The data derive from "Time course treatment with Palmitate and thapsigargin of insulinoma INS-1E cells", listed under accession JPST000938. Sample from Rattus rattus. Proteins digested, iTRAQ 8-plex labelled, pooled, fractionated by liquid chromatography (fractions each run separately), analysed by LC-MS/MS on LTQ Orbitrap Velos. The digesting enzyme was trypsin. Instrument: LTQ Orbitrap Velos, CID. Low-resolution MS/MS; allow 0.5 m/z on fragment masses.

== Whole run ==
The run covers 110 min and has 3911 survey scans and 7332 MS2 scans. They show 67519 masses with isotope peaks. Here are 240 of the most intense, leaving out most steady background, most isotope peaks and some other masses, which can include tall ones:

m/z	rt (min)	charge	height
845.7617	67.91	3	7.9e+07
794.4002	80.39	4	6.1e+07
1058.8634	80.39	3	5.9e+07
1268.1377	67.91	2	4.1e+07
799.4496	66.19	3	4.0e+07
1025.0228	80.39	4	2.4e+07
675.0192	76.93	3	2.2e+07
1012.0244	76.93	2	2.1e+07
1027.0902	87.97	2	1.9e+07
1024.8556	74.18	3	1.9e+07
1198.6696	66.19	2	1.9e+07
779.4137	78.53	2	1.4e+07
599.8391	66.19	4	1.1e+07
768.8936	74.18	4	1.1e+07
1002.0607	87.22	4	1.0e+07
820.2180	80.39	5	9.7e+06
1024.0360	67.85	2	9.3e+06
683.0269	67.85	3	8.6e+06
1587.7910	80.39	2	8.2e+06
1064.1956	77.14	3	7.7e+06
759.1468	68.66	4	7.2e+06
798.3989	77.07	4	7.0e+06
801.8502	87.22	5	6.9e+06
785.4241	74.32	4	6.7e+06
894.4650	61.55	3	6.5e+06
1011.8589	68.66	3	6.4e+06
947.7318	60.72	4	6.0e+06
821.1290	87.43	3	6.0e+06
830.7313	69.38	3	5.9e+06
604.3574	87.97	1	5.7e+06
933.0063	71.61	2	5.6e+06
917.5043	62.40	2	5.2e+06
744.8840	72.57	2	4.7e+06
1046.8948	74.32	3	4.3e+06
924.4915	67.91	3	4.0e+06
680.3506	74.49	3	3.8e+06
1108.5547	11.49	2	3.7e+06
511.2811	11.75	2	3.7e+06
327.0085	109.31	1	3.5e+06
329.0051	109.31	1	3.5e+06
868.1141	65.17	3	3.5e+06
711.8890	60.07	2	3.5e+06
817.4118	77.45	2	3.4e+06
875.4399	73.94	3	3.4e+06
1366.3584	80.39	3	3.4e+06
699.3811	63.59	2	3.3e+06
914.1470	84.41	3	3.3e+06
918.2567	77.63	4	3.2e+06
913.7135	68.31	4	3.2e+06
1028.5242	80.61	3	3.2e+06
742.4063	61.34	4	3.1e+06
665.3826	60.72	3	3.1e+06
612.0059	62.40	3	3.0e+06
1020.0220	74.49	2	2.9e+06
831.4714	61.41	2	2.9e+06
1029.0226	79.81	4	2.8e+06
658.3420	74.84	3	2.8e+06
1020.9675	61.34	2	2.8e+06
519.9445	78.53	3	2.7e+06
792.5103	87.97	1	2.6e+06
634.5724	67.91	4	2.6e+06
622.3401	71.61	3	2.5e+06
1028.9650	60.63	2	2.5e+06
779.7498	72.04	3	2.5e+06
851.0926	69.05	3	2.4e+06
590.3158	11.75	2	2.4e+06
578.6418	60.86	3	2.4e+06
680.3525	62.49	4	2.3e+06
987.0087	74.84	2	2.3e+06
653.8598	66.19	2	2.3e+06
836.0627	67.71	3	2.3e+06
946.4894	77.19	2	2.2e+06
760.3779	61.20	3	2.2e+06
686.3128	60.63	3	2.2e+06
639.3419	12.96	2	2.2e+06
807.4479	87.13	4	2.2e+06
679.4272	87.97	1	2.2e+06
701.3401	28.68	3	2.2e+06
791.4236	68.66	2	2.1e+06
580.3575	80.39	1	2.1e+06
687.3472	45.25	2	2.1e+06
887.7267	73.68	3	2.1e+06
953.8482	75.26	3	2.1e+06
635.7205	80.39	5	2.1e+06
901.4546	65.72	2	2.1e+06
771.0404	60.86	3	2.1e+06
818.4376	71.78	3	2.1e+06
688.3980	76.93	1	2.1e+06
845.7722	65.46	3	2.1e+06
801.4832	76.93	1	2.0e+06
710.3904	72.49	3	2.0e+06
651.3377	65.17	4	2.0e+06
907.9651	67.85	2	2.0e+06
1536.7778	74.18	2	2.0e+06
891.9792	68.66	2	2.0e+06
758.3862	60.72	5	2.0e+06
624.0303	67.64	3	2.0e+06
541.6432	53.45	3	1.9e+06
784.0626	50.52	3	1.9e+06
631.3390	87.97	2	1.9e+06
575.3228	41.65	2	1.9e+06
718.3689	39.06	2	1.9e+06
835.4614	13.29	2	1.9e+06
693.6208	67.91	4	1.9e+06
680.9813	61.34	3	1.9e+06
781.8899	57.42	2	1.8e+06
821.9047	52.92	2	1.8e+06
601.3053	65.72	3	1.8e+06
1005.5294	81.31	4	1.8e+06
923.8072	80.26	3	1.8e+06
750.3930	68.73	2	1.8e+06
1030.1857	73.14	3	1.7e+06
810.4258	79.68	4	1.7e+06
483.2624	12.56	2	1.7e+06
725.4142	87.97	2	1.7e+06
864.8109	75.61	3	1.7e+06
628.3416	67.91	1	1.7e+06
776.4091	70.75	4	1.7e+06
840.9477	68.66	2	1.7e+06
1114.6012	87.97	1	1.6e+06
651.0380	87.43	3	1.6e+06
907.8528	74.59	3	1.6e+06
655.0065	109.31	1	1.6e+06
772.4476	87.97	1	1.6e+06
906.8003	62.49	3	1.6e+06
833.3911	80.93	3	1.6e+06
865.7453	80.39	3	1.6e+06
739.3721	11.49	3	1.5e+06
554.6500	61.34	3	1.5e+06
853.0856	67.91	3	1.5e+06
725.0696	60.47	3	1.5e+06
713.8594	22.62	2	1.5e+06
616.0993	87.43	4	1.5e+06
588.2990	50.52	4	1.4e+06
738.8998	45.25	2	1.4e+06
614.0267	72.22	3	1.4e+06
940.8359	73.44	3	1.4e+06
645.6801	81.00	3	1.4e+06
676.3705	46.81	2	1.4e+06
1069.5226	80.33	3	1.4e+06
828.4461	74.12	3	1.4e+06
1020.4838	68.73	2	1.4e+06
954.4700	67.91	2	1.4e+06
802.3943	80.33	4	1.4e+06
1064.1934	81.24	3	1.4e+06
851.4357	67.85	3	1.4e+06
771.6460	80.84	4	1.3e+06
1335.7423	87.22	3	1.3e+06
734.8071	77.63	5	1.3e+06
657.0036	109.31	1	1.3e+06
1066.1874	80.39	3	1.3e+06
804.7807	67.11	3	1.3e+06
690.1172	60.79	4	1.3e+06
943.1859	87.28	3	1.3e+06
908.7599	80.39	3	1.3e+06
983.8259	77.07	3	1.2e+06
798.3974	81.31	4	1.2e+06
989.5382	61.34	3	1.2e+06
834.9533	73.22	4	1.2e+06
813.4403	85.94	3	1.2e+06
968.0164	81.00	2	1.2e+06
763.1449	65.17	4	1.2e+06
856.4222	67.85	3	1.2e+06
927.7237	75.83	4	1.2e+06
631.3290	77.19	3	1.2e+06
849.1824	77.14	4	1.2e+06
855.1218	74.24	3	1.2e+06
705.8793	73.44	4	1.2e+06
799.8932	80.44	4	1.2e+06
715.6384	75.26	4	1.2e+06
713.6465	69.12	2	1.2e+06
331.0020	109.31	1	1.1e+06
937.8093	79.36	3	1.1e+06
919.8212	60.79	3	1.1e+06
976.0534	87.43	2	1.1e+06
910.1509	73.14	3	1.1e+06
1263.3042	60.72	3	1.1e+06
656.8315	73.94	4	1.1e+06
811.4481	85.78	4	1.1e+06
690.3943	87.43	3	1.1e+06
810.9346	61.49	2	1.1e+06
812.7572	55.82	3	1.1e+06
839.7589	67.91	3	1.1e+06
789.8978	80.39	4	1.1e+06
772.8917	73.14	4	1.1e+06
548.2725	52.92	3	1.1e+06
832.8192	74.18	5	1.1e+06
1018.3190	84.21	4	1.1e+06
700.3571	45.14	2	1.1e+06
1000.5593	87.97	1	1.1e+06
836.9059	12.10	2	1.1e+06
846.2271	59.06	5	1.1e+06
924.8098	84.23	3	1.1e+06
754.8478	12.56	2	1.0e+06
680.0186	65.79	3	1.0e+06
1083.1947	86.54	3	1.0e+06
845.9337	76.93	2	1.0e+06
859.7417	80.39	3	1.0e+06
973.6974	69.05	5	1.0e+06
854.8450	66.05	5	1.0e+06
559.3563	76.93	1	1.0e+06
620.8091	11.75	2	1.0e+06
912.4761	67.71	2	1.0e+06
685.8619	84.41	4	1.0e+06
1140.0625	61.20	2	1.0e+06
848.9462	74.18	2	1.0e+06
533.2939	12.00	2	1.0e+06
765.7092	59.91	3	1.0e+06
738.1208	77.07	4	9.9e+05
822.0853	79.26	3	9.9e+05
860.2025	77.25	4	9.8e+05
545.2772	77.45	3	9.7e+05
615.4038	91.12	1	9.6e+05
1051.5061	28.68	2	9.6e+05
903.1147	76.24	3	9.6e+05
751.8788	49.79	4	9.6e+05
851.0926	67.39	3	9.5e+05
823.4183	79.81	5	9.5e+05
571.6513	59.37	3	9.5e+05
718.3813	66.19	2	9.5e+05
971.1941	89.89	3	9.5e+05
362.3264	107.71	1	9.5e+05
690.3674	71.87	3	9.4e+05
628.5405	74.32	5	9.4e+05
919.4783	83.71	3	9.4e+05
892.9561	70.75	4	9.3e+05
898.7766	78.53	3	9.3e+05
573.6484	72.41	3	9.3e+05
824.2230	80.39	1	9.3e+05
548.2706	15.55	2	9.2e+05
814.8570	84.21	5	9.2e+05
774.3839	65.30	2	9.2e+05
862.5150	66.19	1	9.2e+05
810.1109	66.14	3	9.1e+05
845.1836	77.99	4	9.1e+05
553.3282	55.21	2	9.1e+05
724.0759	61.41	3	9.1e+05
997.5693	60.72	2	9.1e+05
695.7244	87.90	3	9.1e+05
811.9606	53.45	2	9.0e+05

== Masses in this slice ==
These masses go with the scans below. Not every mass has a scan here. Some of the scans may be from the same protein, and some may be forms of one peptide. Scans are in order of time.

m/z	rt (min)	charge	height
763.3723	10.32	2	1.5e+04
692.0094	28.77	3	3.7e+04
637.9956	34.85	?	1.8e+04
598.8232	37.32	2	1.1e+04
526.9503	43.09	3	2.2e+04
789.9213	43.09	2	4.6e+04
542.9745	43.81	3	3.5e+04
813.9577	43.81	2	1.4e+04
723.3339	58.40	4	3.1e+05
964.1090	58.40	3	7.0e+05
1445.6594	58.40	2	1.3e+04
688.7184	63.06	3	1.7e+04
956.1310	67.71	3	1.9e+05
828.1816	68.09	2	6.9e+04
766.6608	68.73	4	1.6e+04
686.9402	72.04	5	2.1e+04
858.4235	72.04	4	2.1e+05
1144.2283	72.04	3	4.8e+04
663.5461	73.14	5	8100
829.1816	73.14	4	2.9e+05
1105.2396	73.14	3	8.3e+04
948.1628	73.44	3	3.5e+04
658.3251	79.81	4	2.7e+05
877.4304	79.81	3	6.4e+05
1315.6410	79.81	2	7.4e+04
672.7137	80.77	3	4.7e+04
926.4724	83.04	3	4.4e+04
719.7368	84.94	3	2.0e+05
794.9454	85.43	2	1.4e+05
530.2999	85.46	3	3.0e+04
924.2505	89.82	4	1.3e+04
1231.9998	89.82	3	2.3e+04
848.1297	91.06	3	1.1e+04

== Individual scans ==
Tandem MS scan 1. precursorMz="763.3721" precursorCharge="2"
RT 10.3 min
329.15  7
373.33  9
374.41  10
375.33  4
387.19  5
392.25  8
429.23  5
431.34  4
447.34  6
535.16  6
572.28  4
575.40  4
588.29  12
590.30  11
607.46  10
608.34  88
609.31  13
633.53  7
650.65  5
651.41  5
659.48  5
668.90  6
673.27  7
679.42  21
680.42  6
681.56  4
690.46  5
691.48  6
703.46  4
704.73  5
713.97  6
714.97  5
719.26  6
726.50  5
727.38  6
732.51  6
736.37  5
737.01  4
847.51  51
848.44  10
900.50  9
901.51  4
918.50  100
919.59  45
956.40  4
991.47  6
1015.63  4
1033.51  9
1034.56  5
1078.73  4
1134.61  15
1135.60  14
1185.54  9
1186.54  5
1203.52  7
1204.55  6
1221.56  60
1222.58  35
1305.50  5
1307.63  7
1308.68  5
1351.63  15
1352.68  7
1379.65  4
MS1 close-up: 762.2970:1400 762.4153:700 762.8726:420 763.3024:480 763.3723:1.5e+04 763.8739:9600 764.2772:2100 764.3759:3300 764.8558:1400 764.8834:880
Fragment ions:
m/z 329.15: y3-H2O
m/z 392.25: b1
m/z 535.16: y5
m/z 590.30: b3-H2O
m/z 608.34: b3
m/z 609.31: b3 isotope
m/z 651.41: a4
m/z 679.42: b4
m/z 680.42: b4 isotope
m/z 847.51: y8
m/z 848.44: y8 isotope
m/z 900.50: y9-H2O
m/z 918.50: y9
m/z 919.59: y9 isotope
m/z 991.47: b7
m/z 1033.51: y10
m/z 1034.56: y10 isotope
m/z 1078.73: b8
m/z 1134.61: y11
m/z 1351.63: b11
m/z 1352.68: b11 isotope
Peptide: (itraq8)-STDAPSQSTGDR
Match confidence: almost certain
Not ruled out: none close
Protein: Trinucleotide repeat containing adaptor 6B (Tnrc6b, A0A0G2K6R0, Rattus norvegicus)

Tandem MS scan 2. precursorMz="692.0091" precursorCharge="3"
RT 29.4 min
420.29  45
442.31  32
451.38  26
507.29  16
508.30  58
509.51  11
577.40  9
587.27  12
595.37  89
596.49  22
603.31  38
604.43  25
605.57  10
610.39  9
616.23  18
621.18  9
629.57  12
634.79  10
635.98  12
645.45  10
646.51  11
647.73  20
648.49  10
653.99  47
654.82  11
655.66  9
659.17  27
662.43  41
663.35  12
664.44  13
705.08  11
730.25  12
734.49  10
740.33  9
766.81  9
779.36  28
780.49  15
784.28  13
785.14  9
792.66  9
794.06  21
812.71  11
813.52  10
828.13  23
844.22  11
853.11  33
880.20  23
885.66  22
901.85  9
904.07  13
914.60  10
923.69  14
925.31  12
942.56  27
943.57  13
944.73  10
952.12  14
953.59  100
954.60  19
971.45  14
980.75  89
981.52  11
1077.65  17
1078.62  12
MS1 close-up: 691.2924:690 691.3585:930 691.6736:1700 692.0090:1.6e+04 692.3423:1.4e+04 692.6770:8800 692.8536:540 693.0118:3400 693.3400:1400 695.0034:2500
Fragment ions: no assignments
Peptide: no reliable match

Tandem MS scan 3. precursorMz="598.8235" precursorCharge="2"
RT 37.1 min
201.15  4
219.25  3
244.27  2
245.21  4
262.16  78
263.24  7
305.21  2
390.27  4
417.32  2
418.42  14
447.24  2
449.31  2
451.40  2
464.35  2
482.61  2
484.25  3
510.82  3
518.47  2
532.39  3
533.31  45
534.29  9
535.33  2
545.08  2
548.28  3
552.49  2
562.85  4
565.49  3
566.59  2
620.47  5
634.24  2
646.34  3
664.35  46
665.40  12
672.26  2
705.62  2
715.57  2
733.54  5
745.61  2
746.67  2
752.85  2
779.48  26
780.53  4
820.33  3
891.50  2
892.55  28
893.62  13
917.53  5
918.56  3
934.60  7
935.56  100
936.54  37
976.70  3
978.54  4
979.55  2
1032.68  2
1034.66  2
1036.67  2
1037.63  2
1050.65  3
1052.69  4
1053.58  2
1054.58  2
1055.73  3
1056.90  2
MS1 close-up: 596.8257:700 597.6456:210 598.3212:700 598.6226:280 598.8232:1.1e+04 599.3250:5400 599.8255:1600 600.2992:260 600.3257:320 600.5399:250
Fragment ions:
m/z 244.27: y2-H2O
m/z 245.21: y2-NH3
m/z 262.16: y2
m/z 418.42: b1
m/z 464.35: y4
m/z 533.31: b2
m/z 534.29: b2 isotope
m/z 620.47: b3
m/z 646.34: y6-H2O
m/z 664.35: y6
m/z 665.40: y6 isotope
m/z 733.54: b4
m/z 779.48: y7
m/z 780.53: y7 isotope
m/z 917.53: b6-H2O
m/z 918.56: b6-H2O isotope
m/z 935.56: b6
m/z 936.54: b6 isotope
Peptide: (itraq8)-IDSISDSR
Match confidence: almost certain
Not ruled out: none close
Protein: Zinc finger CCCH type containing 12C (Zc3h12c, A0A8I5XWR9, Rattus norvegicus)

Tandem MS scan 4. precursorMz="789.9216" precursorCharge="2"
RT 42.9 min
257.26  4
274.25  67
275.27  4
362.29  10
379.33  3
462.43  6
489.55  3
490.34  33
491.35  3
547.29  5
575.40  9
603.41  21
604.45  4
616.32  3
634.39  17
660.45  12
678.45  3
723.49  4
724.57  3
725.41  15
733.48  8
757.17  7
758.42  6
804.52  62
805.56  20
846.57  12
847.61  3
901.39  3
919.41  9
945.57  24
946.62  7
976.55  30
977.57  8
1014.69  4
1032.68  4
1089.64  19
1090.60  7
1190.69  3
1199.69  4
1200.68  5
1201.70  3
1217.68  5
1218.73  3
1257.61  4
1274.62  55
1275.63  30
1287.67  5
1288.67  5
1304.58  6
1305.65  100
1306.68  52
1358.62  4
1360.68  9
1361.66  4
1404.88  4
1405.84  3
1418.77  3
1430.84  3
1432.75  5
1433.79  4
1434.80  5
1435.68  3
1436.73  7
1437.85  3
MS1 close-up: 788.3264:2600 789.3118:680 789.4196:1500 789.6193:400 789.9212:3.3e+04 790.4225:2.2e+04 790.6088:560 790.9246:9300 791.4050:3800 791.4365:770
Fragment ions:
m/z 257.26: y2-NH3
m/z 274.25: y2
m/z 362.29: b1
m/z 462.43: a2
m/z 490.34: y4 or b2
m/z 547.29: y5
m/z 575.40: a3
m/z 603.41: b3
m/z 604.45: b3 isotope
m/z 616.32: y6-H2O
m/z 634.39: y6
m/z 660.45: b4
m/z 733.48: y7
m/z 758.42: b5-NH3
m/z 804.52: y8
m/z 805.56: y8 isotope
m/z 846.57: b6
m/z 847.61: b6 isotope
m/z 901.39: y9-H2O
m/z 919.41: y9
m/z 945.57: b7
m/z 946.62: b7 isotope
m/z 976.55: y10
m/z 977.57: y10 isotope
m/z 1014.69: b8-H2O
m/z 1032.68: b8
m/z 1089.64: y11 or b9
m/z 1190.69: b10
m/z 1199.69: y12-H2O
m/z 1200.68: y12-NH3
m/z 1201.70: y12-NH3 isotope
m/z 1217.68: y12
m/z 1218.73: y12 isotope
m/z 1287.67: b11-H2O
m/z 1288.67: b11-NH3
m/z 1305.65: b11
m/z 1306.68: b11 isotope
m/z 1404.88: b12
m/z 1405.84: b12 isotope
Peptide: (itraq8)-GQLGDAVSGTDVR
Match confidence: almost certain
Not ruled out: none close
Protein: LIM and calponin homology domains 1 (Limch1, A0A8I5XVC5, Rattus norvegicus)

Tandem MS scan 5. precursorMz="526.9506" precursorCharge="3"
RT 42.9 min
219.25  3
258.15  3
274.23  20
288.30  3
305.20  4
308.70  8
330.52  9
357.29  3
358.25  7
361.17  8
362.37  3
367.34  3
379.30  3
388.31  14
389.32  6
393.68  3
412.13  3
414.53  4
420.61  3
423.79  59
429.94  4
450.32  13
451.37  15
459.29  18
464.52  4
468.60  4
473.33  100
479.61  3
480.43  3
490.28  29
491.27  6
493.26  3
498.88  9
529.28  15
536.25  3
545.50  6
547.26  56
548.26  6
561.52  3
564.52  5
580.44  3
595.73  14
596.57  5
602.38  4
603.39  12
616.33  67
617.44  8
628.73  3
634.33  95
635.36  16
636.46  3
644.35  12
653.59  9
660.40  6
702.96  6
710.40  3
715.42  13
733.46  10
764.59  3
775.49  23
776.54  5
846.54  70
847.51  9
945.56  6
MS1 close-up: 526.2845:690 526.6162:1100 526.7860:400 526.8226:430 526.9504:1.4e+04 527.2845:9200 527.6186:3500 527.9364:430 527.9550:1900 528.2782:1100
The same neutral mass as scan 4, in a different charge state and at about the same time. The peaks in common include scan 4's b3, b4, b6, b7, y2, y5, y6 and y7.
Fragment ions:
m/z 274.23: y2
m/z 367.34: y7(2+)
m/z 388.31: b5(2+)
m/z 423.79: b6(2+)
m/z 451.37: y9-H2O(2+)
m/z 473.33: b7(2+)
m/z 490.28: y4 or b2
m/z 529.28: y5-H2O
m/z 547.26: y5
m/z 548.26: y5 isotope
m/z 595.73: b10(2+)
m/z 603.39: b3
m/z 634.33: y6
m/z 635.36: y6 isotope
m/z 644.35: b11-H2O(2+)
m/z 653.59: b11(2+)
m/z 660.40: b4
m/z 702.96: b12(2+)
m/z 715.42: y7-H2O
m/z 733.46: y7
m/z 775.49: b5
m/z 776.54: b5 isotope
m/z 846.54: b6
m/z 847.51: b6 isotope
m/z 945.56: b7
Peptide: (itraq8)-GQLGDAVSGTDVR
Match confidence: almost certain
Not ruled out: none close
Protein: LIM and calponin homology domains 1 (Limch1, A0A8I5XVC5, Rattus norvegicus)

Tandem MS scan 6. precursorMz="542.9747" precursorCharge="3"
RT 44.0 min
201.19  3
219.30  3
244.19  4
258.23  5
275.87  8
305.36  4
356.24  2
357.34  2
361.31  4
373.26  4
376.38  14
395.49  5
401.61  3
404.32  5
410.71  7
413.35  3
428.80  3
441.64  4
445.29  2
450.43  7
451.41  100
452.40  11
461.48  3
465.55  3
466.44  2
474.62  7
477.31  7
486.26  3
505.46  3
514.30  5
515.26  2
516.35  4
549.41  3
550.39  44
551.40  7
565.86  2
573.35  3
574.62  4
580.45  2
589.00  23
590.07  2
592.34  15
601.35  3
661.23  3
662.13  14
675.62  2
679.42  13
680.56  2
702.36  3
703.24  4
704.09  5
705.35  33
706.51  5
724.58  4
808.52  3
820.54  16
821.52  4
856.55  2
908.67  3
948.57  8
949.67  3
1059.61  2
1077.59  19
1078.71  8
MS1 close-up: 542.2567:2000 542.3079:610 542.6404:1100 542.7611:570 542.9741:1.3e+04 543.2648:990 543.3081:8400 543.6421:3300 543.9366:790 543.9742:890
Fragment ions:
m/z 275.87: y2(2+)
m/z 376.38: b1
m/z 404.32: y4(2+)
m/z 410.71: b5(2+)
m/z 451.41: y1
m/z 452.40: y1 isotope
m/z 477.31: b2
m/z 550.39: y2
m/z 551.40: y2 isotope
m/z 589.00: b8(2+)
m/z 592.34: b3
m/z 679.42: y3
m/z 680.56: y3 isotope
m/z 705.35: b4
m/z 706.51: b4 isotope
m/z 820.54: b5
m/z 821.52: b5 isotope
m/z 948.57: b6
m/z 949.67: b6 isotope
m/z 1077.59: b7
m/z 1078.71: b7 isotope
Peptide: (itraq8)-ATDLDQEVK(itraq8)
Match confidence: almost certain
Not ruled out: none close
Protein: Cullin-associated NEDD8-dissociated protein 2 (Cand2, Q9R0L4, Rattus norvegicus)

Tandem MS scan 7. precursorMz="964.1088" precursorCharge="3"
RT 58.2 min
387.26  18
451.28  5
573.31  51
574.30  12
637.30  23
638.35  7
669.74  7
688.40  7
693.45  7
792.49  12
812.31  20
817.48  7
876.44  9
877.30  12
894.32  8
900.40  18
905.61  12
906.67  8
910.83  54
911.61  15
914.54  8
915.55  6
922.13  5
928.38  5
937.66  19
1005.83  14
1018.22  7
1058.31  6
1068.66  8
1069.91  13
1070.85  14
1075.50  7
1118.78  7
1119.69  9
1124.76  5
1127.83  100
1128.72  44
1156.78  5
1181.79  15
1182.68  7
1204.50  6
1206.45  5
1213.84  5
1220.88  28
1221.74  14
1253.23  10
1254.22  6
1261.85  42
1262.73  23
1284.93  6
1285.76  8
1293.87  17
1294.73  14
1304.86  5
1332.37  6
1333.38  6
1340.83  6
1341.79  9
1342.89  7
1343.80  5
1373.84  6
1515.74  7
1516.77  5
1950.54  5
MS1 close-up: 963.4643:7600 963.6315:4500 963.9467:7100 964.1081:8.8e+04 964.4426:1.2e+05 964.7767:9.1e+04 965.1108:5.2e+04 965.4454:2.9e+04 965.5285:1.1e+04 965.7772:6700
Fragment ions:
m/z 451.28: y3
m/z 637.30: y5
m/z 638.35: y5 isotope
m/z 669.74: b8(2+)
m/z 693.45: b3
m/z 792.49: b4
m/z 812.31: b11(2+)
m/z 876.44: b12(2+)
m/z 905.61: b5
m/z 906.67: b5 isotope
m/z 1005.83: b14(2+)
m/z 1068.66: b6
m/z 1069.91: b15(2+)
m/z 1118.78: b16-H2O(2+)
m/z 1127.83: b16(2+)
m/z 1181.79: b7
m/z 1182.68: b7 isotope
m/z 1213.84: y20(2+)
m/z 1220.88: b18(2+)
Peptide: (itraq8)-C(cam)NNVLYIRGVEEEEEDGEM(ox)RE
Match confidence: almost certain
Not ruled out: none close
Protein: Small nuclear ribonucleoprotein F (Snrpf, A6IFZ1, Rattus norvegicus)

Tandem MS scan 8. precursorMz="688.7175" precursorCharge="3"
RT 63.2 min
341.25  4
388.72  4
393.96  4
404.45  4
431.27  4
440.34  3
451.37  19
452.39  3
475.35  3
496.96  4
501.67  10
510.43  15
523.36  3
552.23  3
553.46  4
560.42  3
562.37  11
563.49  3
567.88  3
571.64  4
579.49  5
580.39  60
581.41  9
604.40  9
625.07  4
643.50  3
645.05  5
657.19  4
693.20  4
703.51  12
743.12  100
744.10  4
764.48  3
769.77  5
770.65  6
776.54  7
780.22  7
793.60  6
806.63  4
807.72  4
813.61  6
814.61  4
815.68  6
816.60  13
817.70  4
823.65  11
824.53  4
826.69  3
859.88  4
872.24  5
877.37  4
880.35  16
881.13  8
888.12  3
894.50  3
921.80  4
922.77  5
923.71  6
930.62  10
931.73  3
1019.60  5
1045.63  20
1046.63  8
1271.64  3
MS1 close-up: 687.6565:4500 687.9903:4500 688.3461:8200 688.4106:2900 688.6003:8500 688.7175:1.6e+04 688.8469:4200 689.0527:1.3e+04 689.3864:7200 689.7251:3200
Fragment ions:
m/z 404.45: b1
m/z 451.37: y1
m/z 452.39: y1 isotope
m/z 475.35: b2
m/z 501.67: y6-H2O(2+) or y6-NH3(2+)
m/z 510.43: y6(2+)
m/z 523.36: b7(2+)
m/z 562.37: y2-H2O
m/z 563.49: y2-H2O isotope
m/z 567.88: y7(2+)
m/z 580.39: y2
m/z 581.41: y2 isotope
m/z 604.40: b3
m/z 625.07: y8(2+)
m/z 703.51: b4
m/z 743.12: b11(2+)
m/z 776.54: y4-NH3
m/z 793.60: y4
m/z 816.60: b5
m/z 817.70: b5 isotope
m/z 930.62: b6
m/z 931.73: b6 isotope
m/z 1019.60: y6
m/z 1045.63: b7
m/z 1046.63: b7 isotope
Peptide: (itraq8)-VAEVLNDPENVEK(itraq8)
Match confidence: almost certain
Not ruled out: none close
Protein: Kinesin light chain 1 (Klc1, P37285, Rattus norvegicus)

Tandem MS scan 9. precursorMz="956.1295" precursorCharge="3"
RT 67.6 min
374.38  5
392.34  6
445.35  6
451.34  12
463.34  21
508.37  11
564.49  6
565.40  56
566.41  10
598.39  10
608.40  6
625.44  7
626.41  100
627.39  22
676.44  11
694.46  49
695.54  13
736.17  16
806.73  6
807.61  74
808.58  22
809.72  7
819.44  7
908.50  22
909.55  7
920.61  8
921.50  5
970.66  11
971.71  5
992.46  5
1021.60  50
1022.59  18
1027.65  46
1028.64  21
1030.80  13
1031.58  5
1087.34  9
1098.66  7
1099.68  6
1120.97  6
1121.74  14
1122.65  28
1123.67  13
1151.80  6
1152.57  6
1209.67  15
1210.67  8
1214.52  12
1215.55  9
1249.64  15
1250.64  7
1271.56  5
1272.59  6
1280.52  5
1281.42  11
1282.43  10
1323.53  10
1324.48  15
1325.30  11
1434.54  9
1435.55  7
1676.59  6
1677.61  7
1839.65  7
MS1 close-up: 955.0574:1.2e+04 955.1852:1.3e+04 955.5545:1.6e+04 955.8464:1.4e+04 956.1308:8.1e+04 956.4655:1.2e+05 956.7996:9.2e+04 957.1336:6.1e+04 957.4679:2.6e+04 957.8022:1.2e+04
Fragment ions:
m/z 392.34: b1
m/z 445.35: b2-H2O
m/z 451.34: y1
m/z 463.34: b2
m/z 508.37: y2
m/z 565.40: y3
m/z 566.41: y3 isotope
m/z 598.39: a3
m/z 608.40: b3-H2O
m/z 625.44: y9(2+)
m/z 626.41: b3
m/z 627.39: b3 isotope
m/z 676.44: y4-H2O
m/z 694.46: y4
m/z 695.54: y4 isotope
m/z 736.17: b11(2+)
m/z 807.61: y5
m/z 808.58: y5 isotope
m/z 908.50: b6
m/z 909.55: b6 isotope
m/z 920.61: b14(2+)
m/z 970.66: y6
m/z 971.71: y6 isotope
m/z 1021.60: b7
m/z 1022.59: b7 isotope
m/z 1027.65: y7
m/z 1028.64: y7 isotope
m/z 1030.80: b16(2+)
m/z 1087.34: b17(2+)
m/z 1098.66: y8
m/z 1099.68: y8 isotope
m/z 1120.97: y18(2+)
m/z 1122.65: b8
m/z 1123.67: b8 isotope
m/z 1151.80: b18(2+)
m/z 1209.67: b9
m/z 1210.67: b9 isotope
m/z 1249.64: y9
m/z 1250.64: y9 isotope
Peptide: (itraq8)-SAYPGQITSNM(ox)FC(triox)AGYLEGGK(itraq8)
Match confidence: highly likely
Not ruled out: none close
Protein: Serine protease 1 (PRSS1, P00760, Bos taurus), a common contaminant

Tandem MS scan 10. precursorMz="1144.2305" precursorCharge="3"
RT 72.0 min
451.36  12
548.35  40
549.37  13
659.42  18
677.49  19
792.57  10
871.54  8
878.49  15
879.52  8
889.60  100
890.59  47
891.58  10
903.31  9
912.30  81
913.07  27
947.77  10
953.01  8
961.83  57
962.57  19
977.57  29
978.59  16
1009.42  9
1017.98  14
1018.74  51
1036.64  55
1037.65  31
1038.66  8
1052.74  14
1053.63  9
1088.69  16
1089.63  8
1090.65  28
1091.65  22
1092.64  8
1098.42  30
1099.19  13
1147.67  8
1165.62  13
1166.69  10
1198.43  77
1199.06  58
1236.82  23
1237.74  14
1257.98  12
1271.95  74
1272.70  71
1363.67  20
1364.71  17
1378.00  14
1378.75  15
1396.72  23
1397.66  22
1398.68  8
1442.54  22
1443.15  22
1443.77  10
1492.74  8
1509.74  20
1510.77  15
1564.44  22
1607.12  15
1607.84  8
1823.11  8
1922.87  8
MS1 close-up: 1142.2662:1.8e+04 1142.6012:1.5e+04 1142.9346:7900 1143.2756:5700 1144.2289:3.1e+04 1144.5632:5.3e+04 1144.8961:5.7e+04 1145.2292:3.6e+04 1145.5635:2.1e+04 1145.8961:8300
Fragment ions:
m/z 451.36: y1
m/z 548.35: y2
m/z 549.37: y2 isotope
m/z 659.42: y3-H2O
m/z 677.49: y3
m/z 792.57: y4
m/z 871.54: y5-H2O
m/z 878.49: b4
m/z 879.52: b4 isotope
m/z 889.60: y5
m/z 890.59: y5 isotope
m/z 912.30: b13(2+)
m/z 961.83: b14(2+)
m/z 977.57: b5
m/z 978.59: b5 isotope
m/z 1017.98: b15(2+)
m/z 1036.64: y6
m/z 1037.65: y6 isotope
m/z 1090.65: b6
m/z 1091.65: b6 isotope
m/z 1098.42: b16(2+)
m/z 1147.67: b7
m/z 1165.62: y7
m/z 1166.69: y7 isotope
m/z 1198.43: b18(2+)
m/z 1236.82: y8
m/z 1237.74: y8 isotope
m/z 1271.95: b19(2+)
m/z 1363.67: b9
m/z 1364.71: b9 isotope
m/z 1378.00: b21(2+)
m/z 1378.75: y9-H2O
m/z 1396.72: y9
m/z 1397.66: y9 isotope
m/z 1442.54: b22(2+)
m/z 1492.74: y10-NH3
m/z 1509.74: y10
m/z 1510.77: y10 isotope
m/z 1823.11: b13
m/z 1922.87: y14-NH3
Peptide: (itraq8)-LC(cam)YHVLGTDQSEDVLC(cam)AEFPDEPK(itraq8)
Match confidence: almost certain
Not ruled out: none close
Protein: Prolyl endopeptidase (Prep, O70196, Rattus norvegicus)

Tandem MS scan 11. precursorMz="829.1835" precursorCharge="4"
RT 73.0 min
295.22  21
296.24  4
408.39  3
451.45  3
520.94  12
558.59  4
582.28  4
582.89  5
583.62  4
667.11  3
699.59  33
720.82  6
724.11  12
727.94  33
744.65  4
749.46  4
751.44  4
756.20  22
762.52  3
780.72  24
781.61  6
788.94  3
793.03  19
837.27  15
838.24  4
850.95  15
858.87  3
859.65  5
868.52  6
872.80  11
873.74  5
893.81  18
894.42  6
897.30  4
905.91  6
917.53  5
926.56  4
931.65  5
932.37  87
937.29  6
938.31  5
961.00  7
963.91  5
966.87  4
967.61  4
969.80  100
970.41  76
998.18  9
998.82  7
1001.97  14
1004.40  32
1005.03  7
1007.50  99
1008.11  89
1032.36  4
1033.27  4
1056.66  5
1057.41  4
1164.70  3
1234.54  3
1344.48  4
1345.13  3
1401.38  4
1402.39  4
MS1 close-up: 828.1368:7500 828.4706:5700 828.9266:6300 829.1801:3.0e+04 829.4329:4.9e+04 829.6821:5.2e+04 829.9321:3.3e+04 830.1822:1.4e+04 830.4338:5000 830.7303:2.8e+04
Fragment ions:
m/z 295.22: y2
m/z 408.39: y3
m/z 582.89: b8(2+)
m/z 724.11: b11(2+)
m/z 780.72: b12(2+)
m/z 837.27: b13(2+)
m/z 850.95: b18(3+)
m/z 872.80: b14(2+)
m/z 893.81: b19(3+)
m/z 969.80: b21(3+)
m/z 1001.97: b16(2+)
m/z 1007.50: b22(3+)
m/z 1164.70: b8
Peptide: (itraq8)-RAAGEVM(ox)EPANLLAEEK(itraq8)DEDLLFE
Match confidence: almost certain
Not ruled out: none close
Protein: V-type proton ATPase subunit D (Atp6v1d, A0A8I6A161, Rattus norvegicus)

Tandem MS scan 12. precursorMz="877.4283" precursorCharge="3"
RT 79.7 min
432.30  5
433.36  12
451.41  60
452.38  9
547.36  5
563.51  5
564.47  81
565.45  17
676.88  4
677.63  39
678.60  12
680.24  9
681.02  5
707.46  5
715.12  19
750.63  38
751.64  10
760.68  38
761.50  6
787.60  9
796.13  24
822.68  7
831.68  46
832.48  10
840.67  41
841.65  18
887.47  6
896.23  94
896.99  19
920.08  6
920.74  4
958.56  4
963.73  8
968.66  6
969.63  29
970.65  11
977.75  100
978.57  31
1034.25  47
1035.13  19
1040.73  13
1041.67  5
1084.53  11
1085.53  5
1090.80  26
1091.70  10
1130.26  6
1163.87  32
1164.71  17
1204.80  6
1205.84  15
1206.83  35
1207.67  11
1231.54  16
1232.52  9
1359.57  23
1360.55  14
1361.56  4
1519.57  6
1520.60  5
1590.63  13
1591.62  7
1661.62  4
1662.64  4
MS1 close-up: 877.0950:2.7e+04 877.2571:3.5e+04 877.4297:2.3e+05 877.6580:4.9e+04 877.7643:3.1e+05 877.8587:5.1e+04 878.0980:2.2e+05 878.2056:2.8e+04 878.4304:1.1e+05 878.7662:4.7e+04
Fragment ions:
m/z 433.36: b1
m/z 451.41: y1
m/z 452.38: y1 isotope
m/z 547.36: b2
m/z 564.47: y2
m/z 565.45: y2 isotope
m/z 677.63: y3
m/z 678.60: y3 isotope
m/z 680.24: b8(2+)
m/z 707.46: b3
m/z 760.68: b9(2+)
m/z 796.13: b10(2+)
m/z 831.68: y11(2+) or b11(2+)
m/z 840.67: y4
m/z 841.65: y4 isotope
m/z 896.23: b12(2+)
m/z 968.66: b13-H2O(2+)
m/z 969.63: y5 or b5
m/z 977.75: b13(2+)
m/z 1034.25: b14(2+)
m/z 1040.73: y6
m/z 1041.67: y6 isotope
m/z 1084.53: b6
m/z 1085.53: b6 isotope
m/z 1090.80: b15(2+) or y15-H2O(2+)
m/z 1231.54: b7
m/z 1232.52: b7 isotope
m/z 1359.57: b8
m/z 1360.55: b8 isotope
m/z 1519.57: b9
m/z 1520.60: b9 isotope
m/z 1590.63: b10
m/z 1591.62: b10 isotope
m/z 1661.62: b11
m/z 1662.64: b11 isotope
Peptide: (itraq8)-QNC(cam)FDDFQC(cam)AAEYLIK(itraq8)
Match confidence: almost certain
Not ruled out: none close
Protein: Prolyl endopeptidase (Prep, O70196, Rattus norvegicus)

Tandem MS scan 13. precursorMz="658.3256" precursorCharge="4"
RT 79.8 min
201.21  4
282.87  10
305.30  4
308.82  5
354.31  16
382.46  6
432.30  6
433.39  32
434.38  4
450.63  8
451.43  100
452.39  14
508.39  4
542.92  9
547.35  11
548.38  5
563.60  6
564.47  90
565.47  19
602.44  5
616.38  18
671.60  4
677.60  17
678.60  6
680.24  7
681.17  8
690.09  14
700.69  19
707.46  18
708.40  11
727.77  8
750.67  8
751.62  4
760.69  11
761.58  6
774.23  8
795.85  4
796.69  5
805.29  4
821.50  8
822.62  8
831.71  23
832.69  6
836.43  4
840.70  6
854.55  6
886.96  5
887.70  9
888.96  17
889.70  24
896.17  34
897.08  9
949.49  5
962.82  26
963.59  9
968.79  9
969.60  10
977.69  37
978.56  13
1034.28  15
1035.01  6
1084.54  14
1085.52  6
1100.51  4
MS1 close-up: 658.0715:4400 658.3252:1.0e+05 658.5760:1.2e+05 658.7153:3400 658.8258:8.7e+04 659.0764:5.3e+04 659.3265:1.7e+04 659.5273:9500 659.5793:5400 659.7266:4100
The same neutral mass as scan 12, at another charge and at about the same time. The peaks in common include scan 12's b9(2+), b10(2+), b12(2+), b13(2+), y1, y2, y3 and y4.
Fragment ions:
m/z 282.87: y2(2+)
m/z 354.31: b3(2+)
m/z 433.39: b1
m/z 451.43: y1
m/z 452.39: y1 isotope
m/z 542.92: b6(2+)
m/z 547.35: b2
m/z 548.38: b2 isotope
m/z 564.47: y2
m/z 565.47: y2 isotope
m/z 616.38: b7(2+)
m/z 677.60: y3
m/z 678.60: y3 isotope
m/z 700.69: y9(2+)
m/z 707.46: b3
m/z 708.40: b3 isotope
m/z 760.69: b9(2+)
m/z 774.23: y10(2+)
m/z 795.85: b10(2+)
m/z 831.71: y11(2+) or b11(2+)
m/z 836.43: b4-H2O
m/z 840.70: y4
m/z 854.55: b4
m/z 886.96: b12-H2O(2+)
m/z 888.96: y12(2+)
m/z 896.17: b12(2+)
m/z 962.82: y13(2+)
m/z 969.60: y5 or b5
m/z 977.69: b13(2+)
m/z 1034.28: b14(2+) or y14-NH3(2+)
m/z 1084.54: b6
m/z 1085.52: b6 isotope
Peptide: (itraq8)-QNC(cam)FDDFQC(cam)AAEYLIK(itraq8)
Match confidence: almost certain
Not ruled out: none close
Protein: Prolyl endopeptidase (Prep, O70196, Rattus norvegicus)

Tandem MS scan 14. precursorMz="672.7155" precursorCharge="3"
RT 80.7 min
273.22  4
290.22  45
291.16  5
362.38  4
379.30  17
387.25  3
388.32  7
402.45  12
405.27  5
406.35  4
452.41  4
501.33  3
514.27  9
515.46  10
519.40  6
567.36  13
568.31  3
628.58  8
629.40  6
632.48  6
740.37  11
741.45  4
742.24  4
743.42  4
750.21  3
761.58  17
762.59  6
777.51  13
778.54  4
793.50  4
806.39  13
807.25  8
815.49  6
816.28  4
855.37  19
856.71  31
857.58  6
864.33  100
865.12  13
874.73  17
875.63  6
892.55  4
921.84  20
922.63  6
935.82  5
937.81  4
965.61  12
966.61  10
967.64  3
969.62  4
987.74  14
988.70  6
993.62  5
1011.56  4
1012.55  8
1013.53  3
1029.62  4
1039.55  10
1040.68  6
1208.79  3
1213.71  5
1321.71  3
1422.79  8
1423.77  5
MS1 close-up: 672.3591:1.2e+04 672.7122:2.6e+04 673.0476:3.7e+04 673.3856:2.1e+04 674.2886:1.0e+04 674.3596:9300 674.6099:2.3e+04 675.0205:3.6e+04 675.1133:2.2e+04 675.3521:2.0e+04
Fragment ions:
m/z 273.22: y2-NH3
m/z 290.22: y2
m/z 387.25: y3-H2O
m/z 388.32: y3-NH3
m/z 402.45: y6(2+)
m/z 405.27: y3
m/z 501.33: b2-H2O
m/z 515.46: y8(2+)
m/z 519.40: b2
m/z 628.58: y10(2+)
m/z 632.48: b3
m/z 742.24: b10(2+)
m/z 761.58: b4
m/z 762.59: b4 isotope
m/z 806.39: y13(2+) or b11(2+)
m/z 855.37: b12-H2O(2+)
m/z 856.71: b5-H2O
m/z 857.58: b5-H2O isotope
m/z 864.33: b12(2+)
m/z 874.73: b5
m/z 875.63: b5 isotope
m/z 921.84: b13(2+)
m/z 969.62: b6-H2O
m/z 987.74: b6
m/z 988.70: b6 isotope
m/z 1011.56: y8-H2O
m/z 1012.55: y8-NH3
m/z 1013.53: y8-NH3 isotope
m/z 1029.62: y8
m/z 1213.71: b8
Peptide: (itraq8)-TLLELIPELREN(deam)DR
Match confidence: almost certain
Not ruled out: none close
Protein: Leucine-rich PPR motif-containing protein, mitochondrial (Lrpprc, Q5SGE0, Rattus norvegicus)

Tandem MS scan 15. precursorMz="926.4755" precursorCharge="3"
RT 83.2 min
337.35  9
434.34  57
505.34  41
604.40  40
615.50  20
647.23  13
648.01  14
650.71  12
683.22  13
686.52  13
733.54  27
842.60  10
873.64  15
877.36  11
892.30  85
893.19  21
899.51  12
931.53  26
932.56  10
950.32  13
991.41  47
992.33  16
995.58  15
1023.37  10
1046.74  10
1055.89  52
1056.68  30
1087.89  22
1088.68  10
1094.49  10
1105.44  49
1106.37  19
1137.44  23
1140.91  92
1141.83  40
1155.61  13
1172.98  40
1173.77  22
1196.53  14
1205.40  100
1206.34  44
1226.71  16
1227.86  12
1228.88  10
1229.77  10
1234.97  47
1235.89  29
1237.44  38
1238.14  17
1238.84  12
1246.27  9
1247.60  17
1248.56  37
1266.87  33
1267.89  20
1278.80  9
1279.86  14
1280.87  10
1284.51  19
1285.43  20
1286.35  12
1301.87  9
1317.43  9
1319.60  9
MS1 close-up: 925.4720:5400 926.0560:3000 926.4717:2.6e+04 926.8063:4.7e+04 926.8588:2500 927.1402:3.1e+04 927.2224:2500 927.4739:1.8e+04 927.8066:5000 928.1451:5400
Fragment ions:
m/z 337.35: y6(2+)
m/z 434.34: b1
m/z 505.34: b2
m/z 604.40: b3
m/z 733.54: b4
m/z 842.60: y17(2+)
m/z 873.64: y8
m/z 892.30: y18(2+)
m/z 995.58: b6
m/z 1023.37: y20(2+)
m/z 1087.89: y21(2+)
m/z 1094.49: b7
m/z 1137.44: y22(2+)
m/z 1155.61: y11-NH3
m/z 1172.98: y23(2+)
m/z 1226.71: y12-NH3
m/z 1227.86: y12-NH3 isotope
m/z 1266.87: b22(2+)
Peptide: (itraq8)-EAVEM(ox)DVQAAAVAVAEAEARAEAR
Match confidence: highly likely
Not ruled out: none close
Protein: Trophinin (AABR07037520.1, M0R5Z6, Rattus norvegicus)

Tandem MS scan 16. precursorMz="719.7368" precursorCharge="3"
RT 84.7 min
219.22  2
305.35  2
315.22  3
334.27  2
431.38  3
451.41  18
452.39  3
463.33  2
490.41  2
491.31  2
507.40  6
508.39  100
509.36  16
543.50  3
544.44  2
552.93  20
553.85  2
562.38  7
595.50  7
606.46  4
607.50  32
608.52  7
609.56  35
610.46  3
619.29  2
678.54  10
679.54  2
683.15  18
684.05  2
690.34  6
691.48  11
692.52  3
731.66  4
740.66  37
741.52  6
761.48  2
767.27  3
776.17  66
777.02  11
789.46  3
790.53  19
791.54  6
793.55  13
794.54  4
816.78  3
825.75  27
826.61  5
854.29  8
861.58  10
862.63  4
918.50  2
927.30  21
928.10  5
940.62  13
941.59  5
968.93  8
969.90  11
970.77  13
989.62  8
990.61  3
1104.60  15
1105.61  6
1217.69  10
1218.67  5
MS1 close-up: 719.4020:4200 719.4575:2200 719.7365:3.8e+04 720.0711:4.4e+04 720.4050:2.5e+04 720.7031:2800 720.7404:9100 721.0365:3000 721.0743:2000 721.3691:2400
Fragment ions:
m/z 451.41: y1
m/z 452.39: y1 isotope
m/z 463.33: b2
m/z 490.41: y2-H2O
m/z 508.39: y2
m/z 509.36: y2 isotope
m/z 552.93: b8(2+)
m/z 562.38: b3
m/z 607.50: y3
m/z 608.52: y3 isotope
m/z 609.56: b9(2+)
m/z 678.54: y4
m/z 679.54: y4 isotope
m/z 683.15: b10(2+)
m/z 691.48: b4
m/z 692.52: b4 isotope
m/z 740.66: b11(2+)
m/z 776.17: b12(2+)
m/z 790.53: b5
m/z 791.54: b5 isotope
m/z 793.55: y5
m/z 794.54: y5 isotope
m/z 825.75: b13(2+)
m/z 861.58: b6
m/z 862.63: b6 isotope
m/z 940.62: y6
m/z 941.59: y6 isotope
m/z 989.62: b7
m/z 990.61: b7 isotope
m/z 1104.60: b8
m/z 1105.61: b8 isotope
m/z 1217.69: b9
m/z 1218.67: b9 isotope
Peptide: (itraq8)-SAVEVAQDIFDAVGK(itraq8)
Match confidence: almost certain
Not ruled out: none close
Protein: Dehydrogenase/reductase SDR family member 7B (Dhrs7b, Q5RJY4, Rattus norvegicus)

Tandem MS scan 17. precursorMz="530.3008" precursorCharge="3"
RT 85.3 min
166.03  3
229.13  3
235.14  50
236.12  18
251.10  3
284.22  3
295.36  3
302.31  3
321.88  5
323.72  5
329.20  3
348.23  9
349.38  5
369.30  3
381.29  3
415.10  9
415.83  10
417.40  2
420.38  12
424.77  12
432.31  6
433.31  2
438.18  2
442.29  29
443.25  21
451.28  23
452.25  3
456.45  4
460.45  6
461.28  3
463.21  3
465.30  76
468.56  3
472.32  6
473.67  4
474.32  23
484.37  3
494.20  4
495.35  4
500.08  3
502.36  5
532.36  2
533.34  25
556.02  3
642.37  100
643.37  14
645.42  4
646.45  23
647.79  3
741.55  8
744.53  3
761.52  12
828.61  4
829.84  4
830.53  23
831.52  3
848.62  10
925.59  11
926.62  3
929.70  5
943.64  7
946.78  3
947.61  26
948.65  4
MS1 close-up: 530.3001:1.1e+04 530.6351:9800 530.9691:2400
Fragment ions:
m/z 295.36: y2
m/z 321.88: y5(2+)
m/z 415.10: y7(2+)
m/z 415.83: b5-H2O(2+)
m/z 420.38: b1
m/z 424.77: b5(2+)
m/z 432.31: y3
m/z 465.30: b6-H2O(2+)
m/z 472.32: y8(2+)
m/z 474.32: b6(2+)
m/z 533.34: b2
m/z 642.37: y5
m/z 643.37: y5 isotope
m/z 646.45: b3
m/z 741.55: y6
m/z 761.52: b4
m/z 828.61: y7
m/z 830.53: b5-H2O
m/z 831.52: b5-H2O isotope
m/z 848.62: b5
m/z 925.59: y8-H2O
m/z 926.62: y8-H2O isotope
m/z 943.64: y8
m/z 947.61: b6
m/z 948.65: b6 isotope
Peptide: (itraq8)-DLLDSVLPHLY
Match confidence: almost certain
Not ruled out: none close
Protein: Cullin-associated NEDD8-dissociated protein 1 (Cand1, P97536, Rattus norvegicus)

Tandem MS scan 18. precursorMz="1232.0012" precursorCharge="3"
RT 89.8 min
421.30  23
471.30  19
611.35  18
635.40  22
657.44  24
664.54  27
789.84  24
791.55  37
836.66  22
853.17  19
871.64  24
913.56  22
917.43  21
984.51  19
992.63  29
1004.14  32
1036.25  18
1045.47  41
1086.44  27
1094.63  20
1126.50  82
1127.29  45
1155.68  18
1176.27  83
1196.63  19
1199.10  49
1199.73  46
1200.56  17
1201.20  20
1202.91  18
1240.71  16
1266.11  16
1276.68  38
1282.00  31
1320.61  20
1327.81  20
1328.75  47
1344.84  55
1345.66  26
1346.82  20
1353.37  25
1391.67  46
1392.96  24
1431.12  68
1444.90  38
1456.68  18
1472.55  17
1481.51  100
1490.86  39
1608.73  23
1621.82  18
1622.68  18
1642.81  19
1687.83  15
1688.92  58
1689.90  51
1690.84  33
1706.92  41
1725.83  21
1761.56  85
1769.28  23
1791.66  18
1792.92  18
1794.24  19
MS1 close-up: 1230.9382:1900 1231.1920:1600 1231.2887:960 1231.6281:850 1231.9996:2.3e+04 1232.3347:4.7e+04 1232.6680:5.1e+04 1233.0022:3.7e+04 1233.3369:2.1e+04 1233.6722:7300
Fragment ions:
m/z 421.30: y3
m/z 635.40: y5
m/z 917.43: y8-NH3
m/z 1094.63: y20-H2O(2+)
m/z 1126.50: b17(2+)
m/z 1266.11: y23(2+)
m/z 1276.68: b8
m/z 1344.84: y12
m/z 1345.66: y12 isotope
m/z 1391.67: b9
m/z 1621.82: y29(2+)
m/z 1688.92: b12
m/z 1689.90: b12 isotope
Peptide: (itraq8)-M(ox)LPQPYLLDPSITLGQYVQPQGVTVVDFVR
Match confidence: highly likely
Not ruled out: none close
Protein: Elongation factor Ts, mitochondrial (Tsfm, Q9QYU2, Rattus norvegicus)

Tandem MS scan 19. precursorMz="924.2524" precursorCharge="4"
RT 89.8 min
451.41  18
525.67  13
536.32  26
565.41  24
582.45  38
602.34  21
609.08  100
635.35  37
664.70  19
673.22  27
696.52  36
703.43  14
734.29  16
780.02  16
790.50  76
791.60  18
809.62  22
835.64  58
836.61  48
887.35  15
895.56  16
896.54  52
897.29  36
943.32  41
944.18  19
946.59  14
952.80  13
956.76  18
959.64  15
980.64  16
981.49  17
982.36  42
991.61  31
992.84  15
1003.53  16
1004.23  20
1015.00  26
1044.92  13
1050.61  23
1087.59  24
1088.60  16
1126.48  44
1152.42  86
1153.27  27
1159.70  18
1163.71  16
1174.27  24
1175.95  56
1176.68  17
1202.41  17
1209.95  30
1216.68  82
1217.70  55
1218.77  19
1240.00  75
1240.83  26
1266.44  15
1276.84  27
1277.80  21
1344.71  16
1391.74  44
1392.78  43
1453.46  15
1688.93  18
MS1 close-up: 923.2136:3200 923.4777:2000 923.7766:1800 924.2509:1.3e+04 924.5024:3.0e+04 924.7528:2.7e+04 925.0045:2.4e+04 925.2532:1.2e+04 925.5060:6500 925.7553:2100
The same neutral mass as scan 18, at another charge and at about the same time. Recurring here: scan 18's b8, b9, b12, b17(2+), y5, y12 and y23(2+).
Fragment ions:
m/z 536.32: y4
m/z 565.41: b2
m/z 582.45: b7(2+)
m/z 609.08: y11(2+)
m/z 635.35: y5
m/z 790.50: b4
m/z 791.60: b4 isotope
m/z 835.64: y7
m/z 895.56: b13(2+)
m/z 896.54: y16(2+)
m/z 980.64: b15(2+)
m/z 991.61: y9
m/z 1003.53: y18(2+)
m/z 1044.92: b16(2+)
m/z 1050.61: b6
m/z 1126.48: b17(2+)
m/z 1152.42: y21(2+)
m/z 1163.71: b7
m/z 1175.95: b18(2+)
m/z 1209.95: y22(2+)
m/z 1216.68: y11
m/z 1217.70: y11 isotope
m/z 1240.00: b19(2+)
m/z 1266.44: y23(2+)
m/z 1276.84: b8
m/z 1277.80: b8 isotope
m/z 1344.71: y12
m/z 1391.74: b9
m/z 1392.78: b9 isotope
m/z 1688.93: b12
Peptide: (itraq8)-M(ox)LPQPYLLDPSITLGQYVQPQGVTVVDFVR
Match confidence: almost certain
Not ruled out: none close
Protein: Elongation factor Ts, mitochondrial (Tsfm, Q9QYU2, Rattus norvegicus)

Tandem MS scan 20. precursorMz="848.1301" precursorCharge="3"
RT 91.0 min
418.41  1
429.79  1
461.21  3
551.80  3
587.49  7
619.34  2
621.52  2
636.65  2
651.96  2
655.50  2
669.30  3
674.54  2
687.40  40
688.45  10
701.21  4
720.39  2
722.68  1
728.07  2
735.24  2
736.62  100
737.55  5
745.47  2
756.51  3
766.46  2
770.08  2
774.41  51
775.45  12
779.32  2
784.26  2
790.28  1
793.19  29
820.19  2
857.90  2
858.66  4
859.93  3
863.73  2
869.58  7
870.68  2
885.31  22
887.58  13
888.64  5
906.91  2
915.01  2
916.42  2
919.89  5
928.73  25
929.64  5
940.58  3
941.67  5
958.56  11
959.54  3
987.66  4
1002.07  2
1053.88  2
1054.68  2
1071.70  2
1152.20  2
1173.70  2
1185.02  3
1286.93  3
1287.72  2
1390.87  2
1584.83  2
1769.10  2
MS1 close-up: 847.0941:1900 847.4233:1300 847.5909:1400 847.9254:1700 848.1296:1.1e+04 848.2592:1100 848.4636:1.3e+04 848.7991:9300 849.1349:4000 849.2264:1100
Fragment ions:
m/z 461.21: y4
m/z 587.49: b8(2+)
m/z 669.30: y6-H2O
m/z 687.40: y6
m/z 688.45: y6 isotope
m/z 701.21: b10(2+)
m/z 736.62: b11(2+)
m/z 745.47: b4
m/z 756.51: y7-H2O
m/z 774.41: y7
m/z 775.45: y7 isotope
m/z 793.19: b12(2+)
m/z 858.66: b5
m/z 869.58: y8-H2O
m/z 870.68: y8-H2O isotope
m/z 885.31: b14(2+)
m/z 887.58: y8
m/z 888.64: y8 isotope
m/z 928.73: b15(2+)
m/z 940.58: y9-H2O
m/z 958.56: y9
m/z 959.54: y9 isotope
m/z 987.66: b6
m/z 1054.68: y10-NH3
m/z 1173.70: b8
m/z 1286.93: b9
m/z 1769.10: b14
Peptide: (itraq8)-QIQALEDALNALALSPEQGTR
Match confidence: almost certain
Not ruled out: none close
Protein: Transcription termination factor 2 (Ttf2, A0A8I6A6T9, Rattus norvegicus)

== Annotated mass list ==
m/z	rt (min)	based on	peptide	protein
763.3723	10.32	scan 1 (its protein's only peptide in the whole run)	(itraq8)-STDAPSQSTGDR	Tnrc6b (rests on one peptide)
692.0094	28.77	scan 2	unassigned	-
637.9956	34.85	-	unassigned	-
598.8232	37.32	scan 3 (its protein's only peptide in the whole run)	(itraq8)-IDSISDSR	Zc3h12c (rests on one peptide)
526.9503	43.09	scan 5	(itraq8)-GQLGDAVSGTDVR	Limch1
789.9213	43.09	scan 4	(itraq8)-GQLGDAVSGTDVR	Limch1
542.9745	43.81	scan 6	(itraq8)-ATDLDQEVK(itraq8)	Cand2
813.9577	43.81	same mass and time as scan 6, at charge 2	(itraq8)-ATDLDQEVK(itraq8)	Cand2
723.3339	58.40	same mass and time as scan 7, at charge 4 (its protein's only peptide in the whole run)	(itraq8)-C(cam)NNVLYIRGVEEEEEDGEM(ox)RE	Snrpf (rests on one peptide)
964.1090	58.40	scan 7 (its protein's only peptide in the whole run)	(itraq8)-C(cam)NNVLYIRGVEEEEEDGEM(ox)RE	Snrpf (rests on one peptide)
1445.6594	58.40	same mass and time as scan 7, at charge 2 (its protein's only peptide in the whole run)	(itraq8)-C(cam)NNVLYIRGVEEEEEDGEM(ox)RE	Snrpf (rests on one peptide)
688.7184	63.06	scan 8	(itraq8)-VAEVLNDPENVEK(itraq8)	Klc1
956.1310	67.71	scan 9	(itraq8)-SAYPGQITSNM(ox)FC(triox)AGYLEGGK(itraq8)	PRSS1 of Bos taurus, a contaminant
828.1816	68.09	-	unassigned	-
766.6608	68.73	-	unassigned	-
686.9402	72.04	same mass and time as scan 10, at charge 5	(itraq8)-LC(cam)YHVLGTDQSEDVLC(cam)AEFPDEPK(itraq8)	Prep
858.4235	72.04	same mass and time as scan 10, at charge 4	(itraq8)-LC(cam)YHVLGTDQSEDVLC(cam)AEFPDEPK(itraq8)	Prep
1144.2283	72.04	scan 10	(itraq8)-LC(cam)YHVLGTDQSEDVLC(cam)AEFPDEPK(itraq8)	Prep
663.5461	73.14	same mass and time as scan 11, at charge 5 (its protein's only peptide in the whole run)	(itraq8)-RAAGEVM(ox)EPANLLAEEK(itraq8)DEDLLFE	Atp6v1d (rests on one peptide)
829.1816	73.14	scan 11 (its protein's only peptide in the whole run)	(itraq8)-RAAGEVM(ox)EPANLLAEEK(itraq8)DEDLLFE	Atp6v1d (rests on one peptide)
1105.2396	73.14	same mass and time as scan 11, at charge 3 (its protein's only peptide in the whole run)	(itraq8)-RAAGEVM(ox)EPANLLAEEK(itraq8)DEDLLFE	Atp6v1d (rests on one peptide)
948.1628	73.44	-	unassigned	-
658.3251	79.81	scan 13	(itraq8)-QNC(cam)FDDFQC(cam)AAEYLIK(itraq8)	Prep
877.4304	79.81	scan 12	(itraq8)-QNC(cam)FDDFQC(cam)AAEYLIK(itraq8)	Prep
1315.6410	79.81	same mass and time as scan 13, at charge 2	(itraq8)-QNC(cam)FDDFQC(cam)AAEYLIK(itraq8)	Prep
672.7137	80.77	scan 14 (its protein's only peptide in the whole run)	(itraq8)-TLLELIPELREN(deam)DR	Lrpprc (rests on one peptide)
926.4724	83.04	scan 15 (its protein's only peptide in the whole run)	(itraq8)-EAVEM(ox)DVQAAAVAVAEAEARAEAR	Trophinin (M0R5Z6) (rests on one peptide)
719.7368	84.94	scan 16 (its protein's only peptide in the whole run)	(itraq8)-SAVEVAQDIFDAVGK(itraq8)	Dhrs7b (rests on one peptide)
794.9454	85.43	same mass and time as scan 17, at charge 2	(itraq8)-DLLDSVLPHLY	Cand1
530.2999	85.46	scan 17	(itraq8)-DLLDSVLPHLY	Cand1
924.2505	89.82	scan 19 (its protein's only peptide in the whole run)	(itraq8)-M(ox)LPQPYLLDPSITLGQYVQPQGVTVVDFVR	Tsfm (rests on one peptide)
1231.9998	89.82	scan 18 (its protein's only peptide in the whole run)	(itraq8)-M(ox)LPQPYLLDPSITLGQYVQPQGVTVVDFVR	Tsfm (rests on one peptide)
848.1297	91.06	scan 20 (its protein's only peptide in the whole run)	(itraq8)-QIQALEDALNALALSPEQGTR	Ttf2 (rests on one peptide)

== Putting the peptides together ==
- Scans 10, 12 and 13: 2 peptides of Prolyl endopeptidase (Prep, O70196, Rattus norvegicus). These scans cover residues 210-233 and 524-539 of its 710 residues.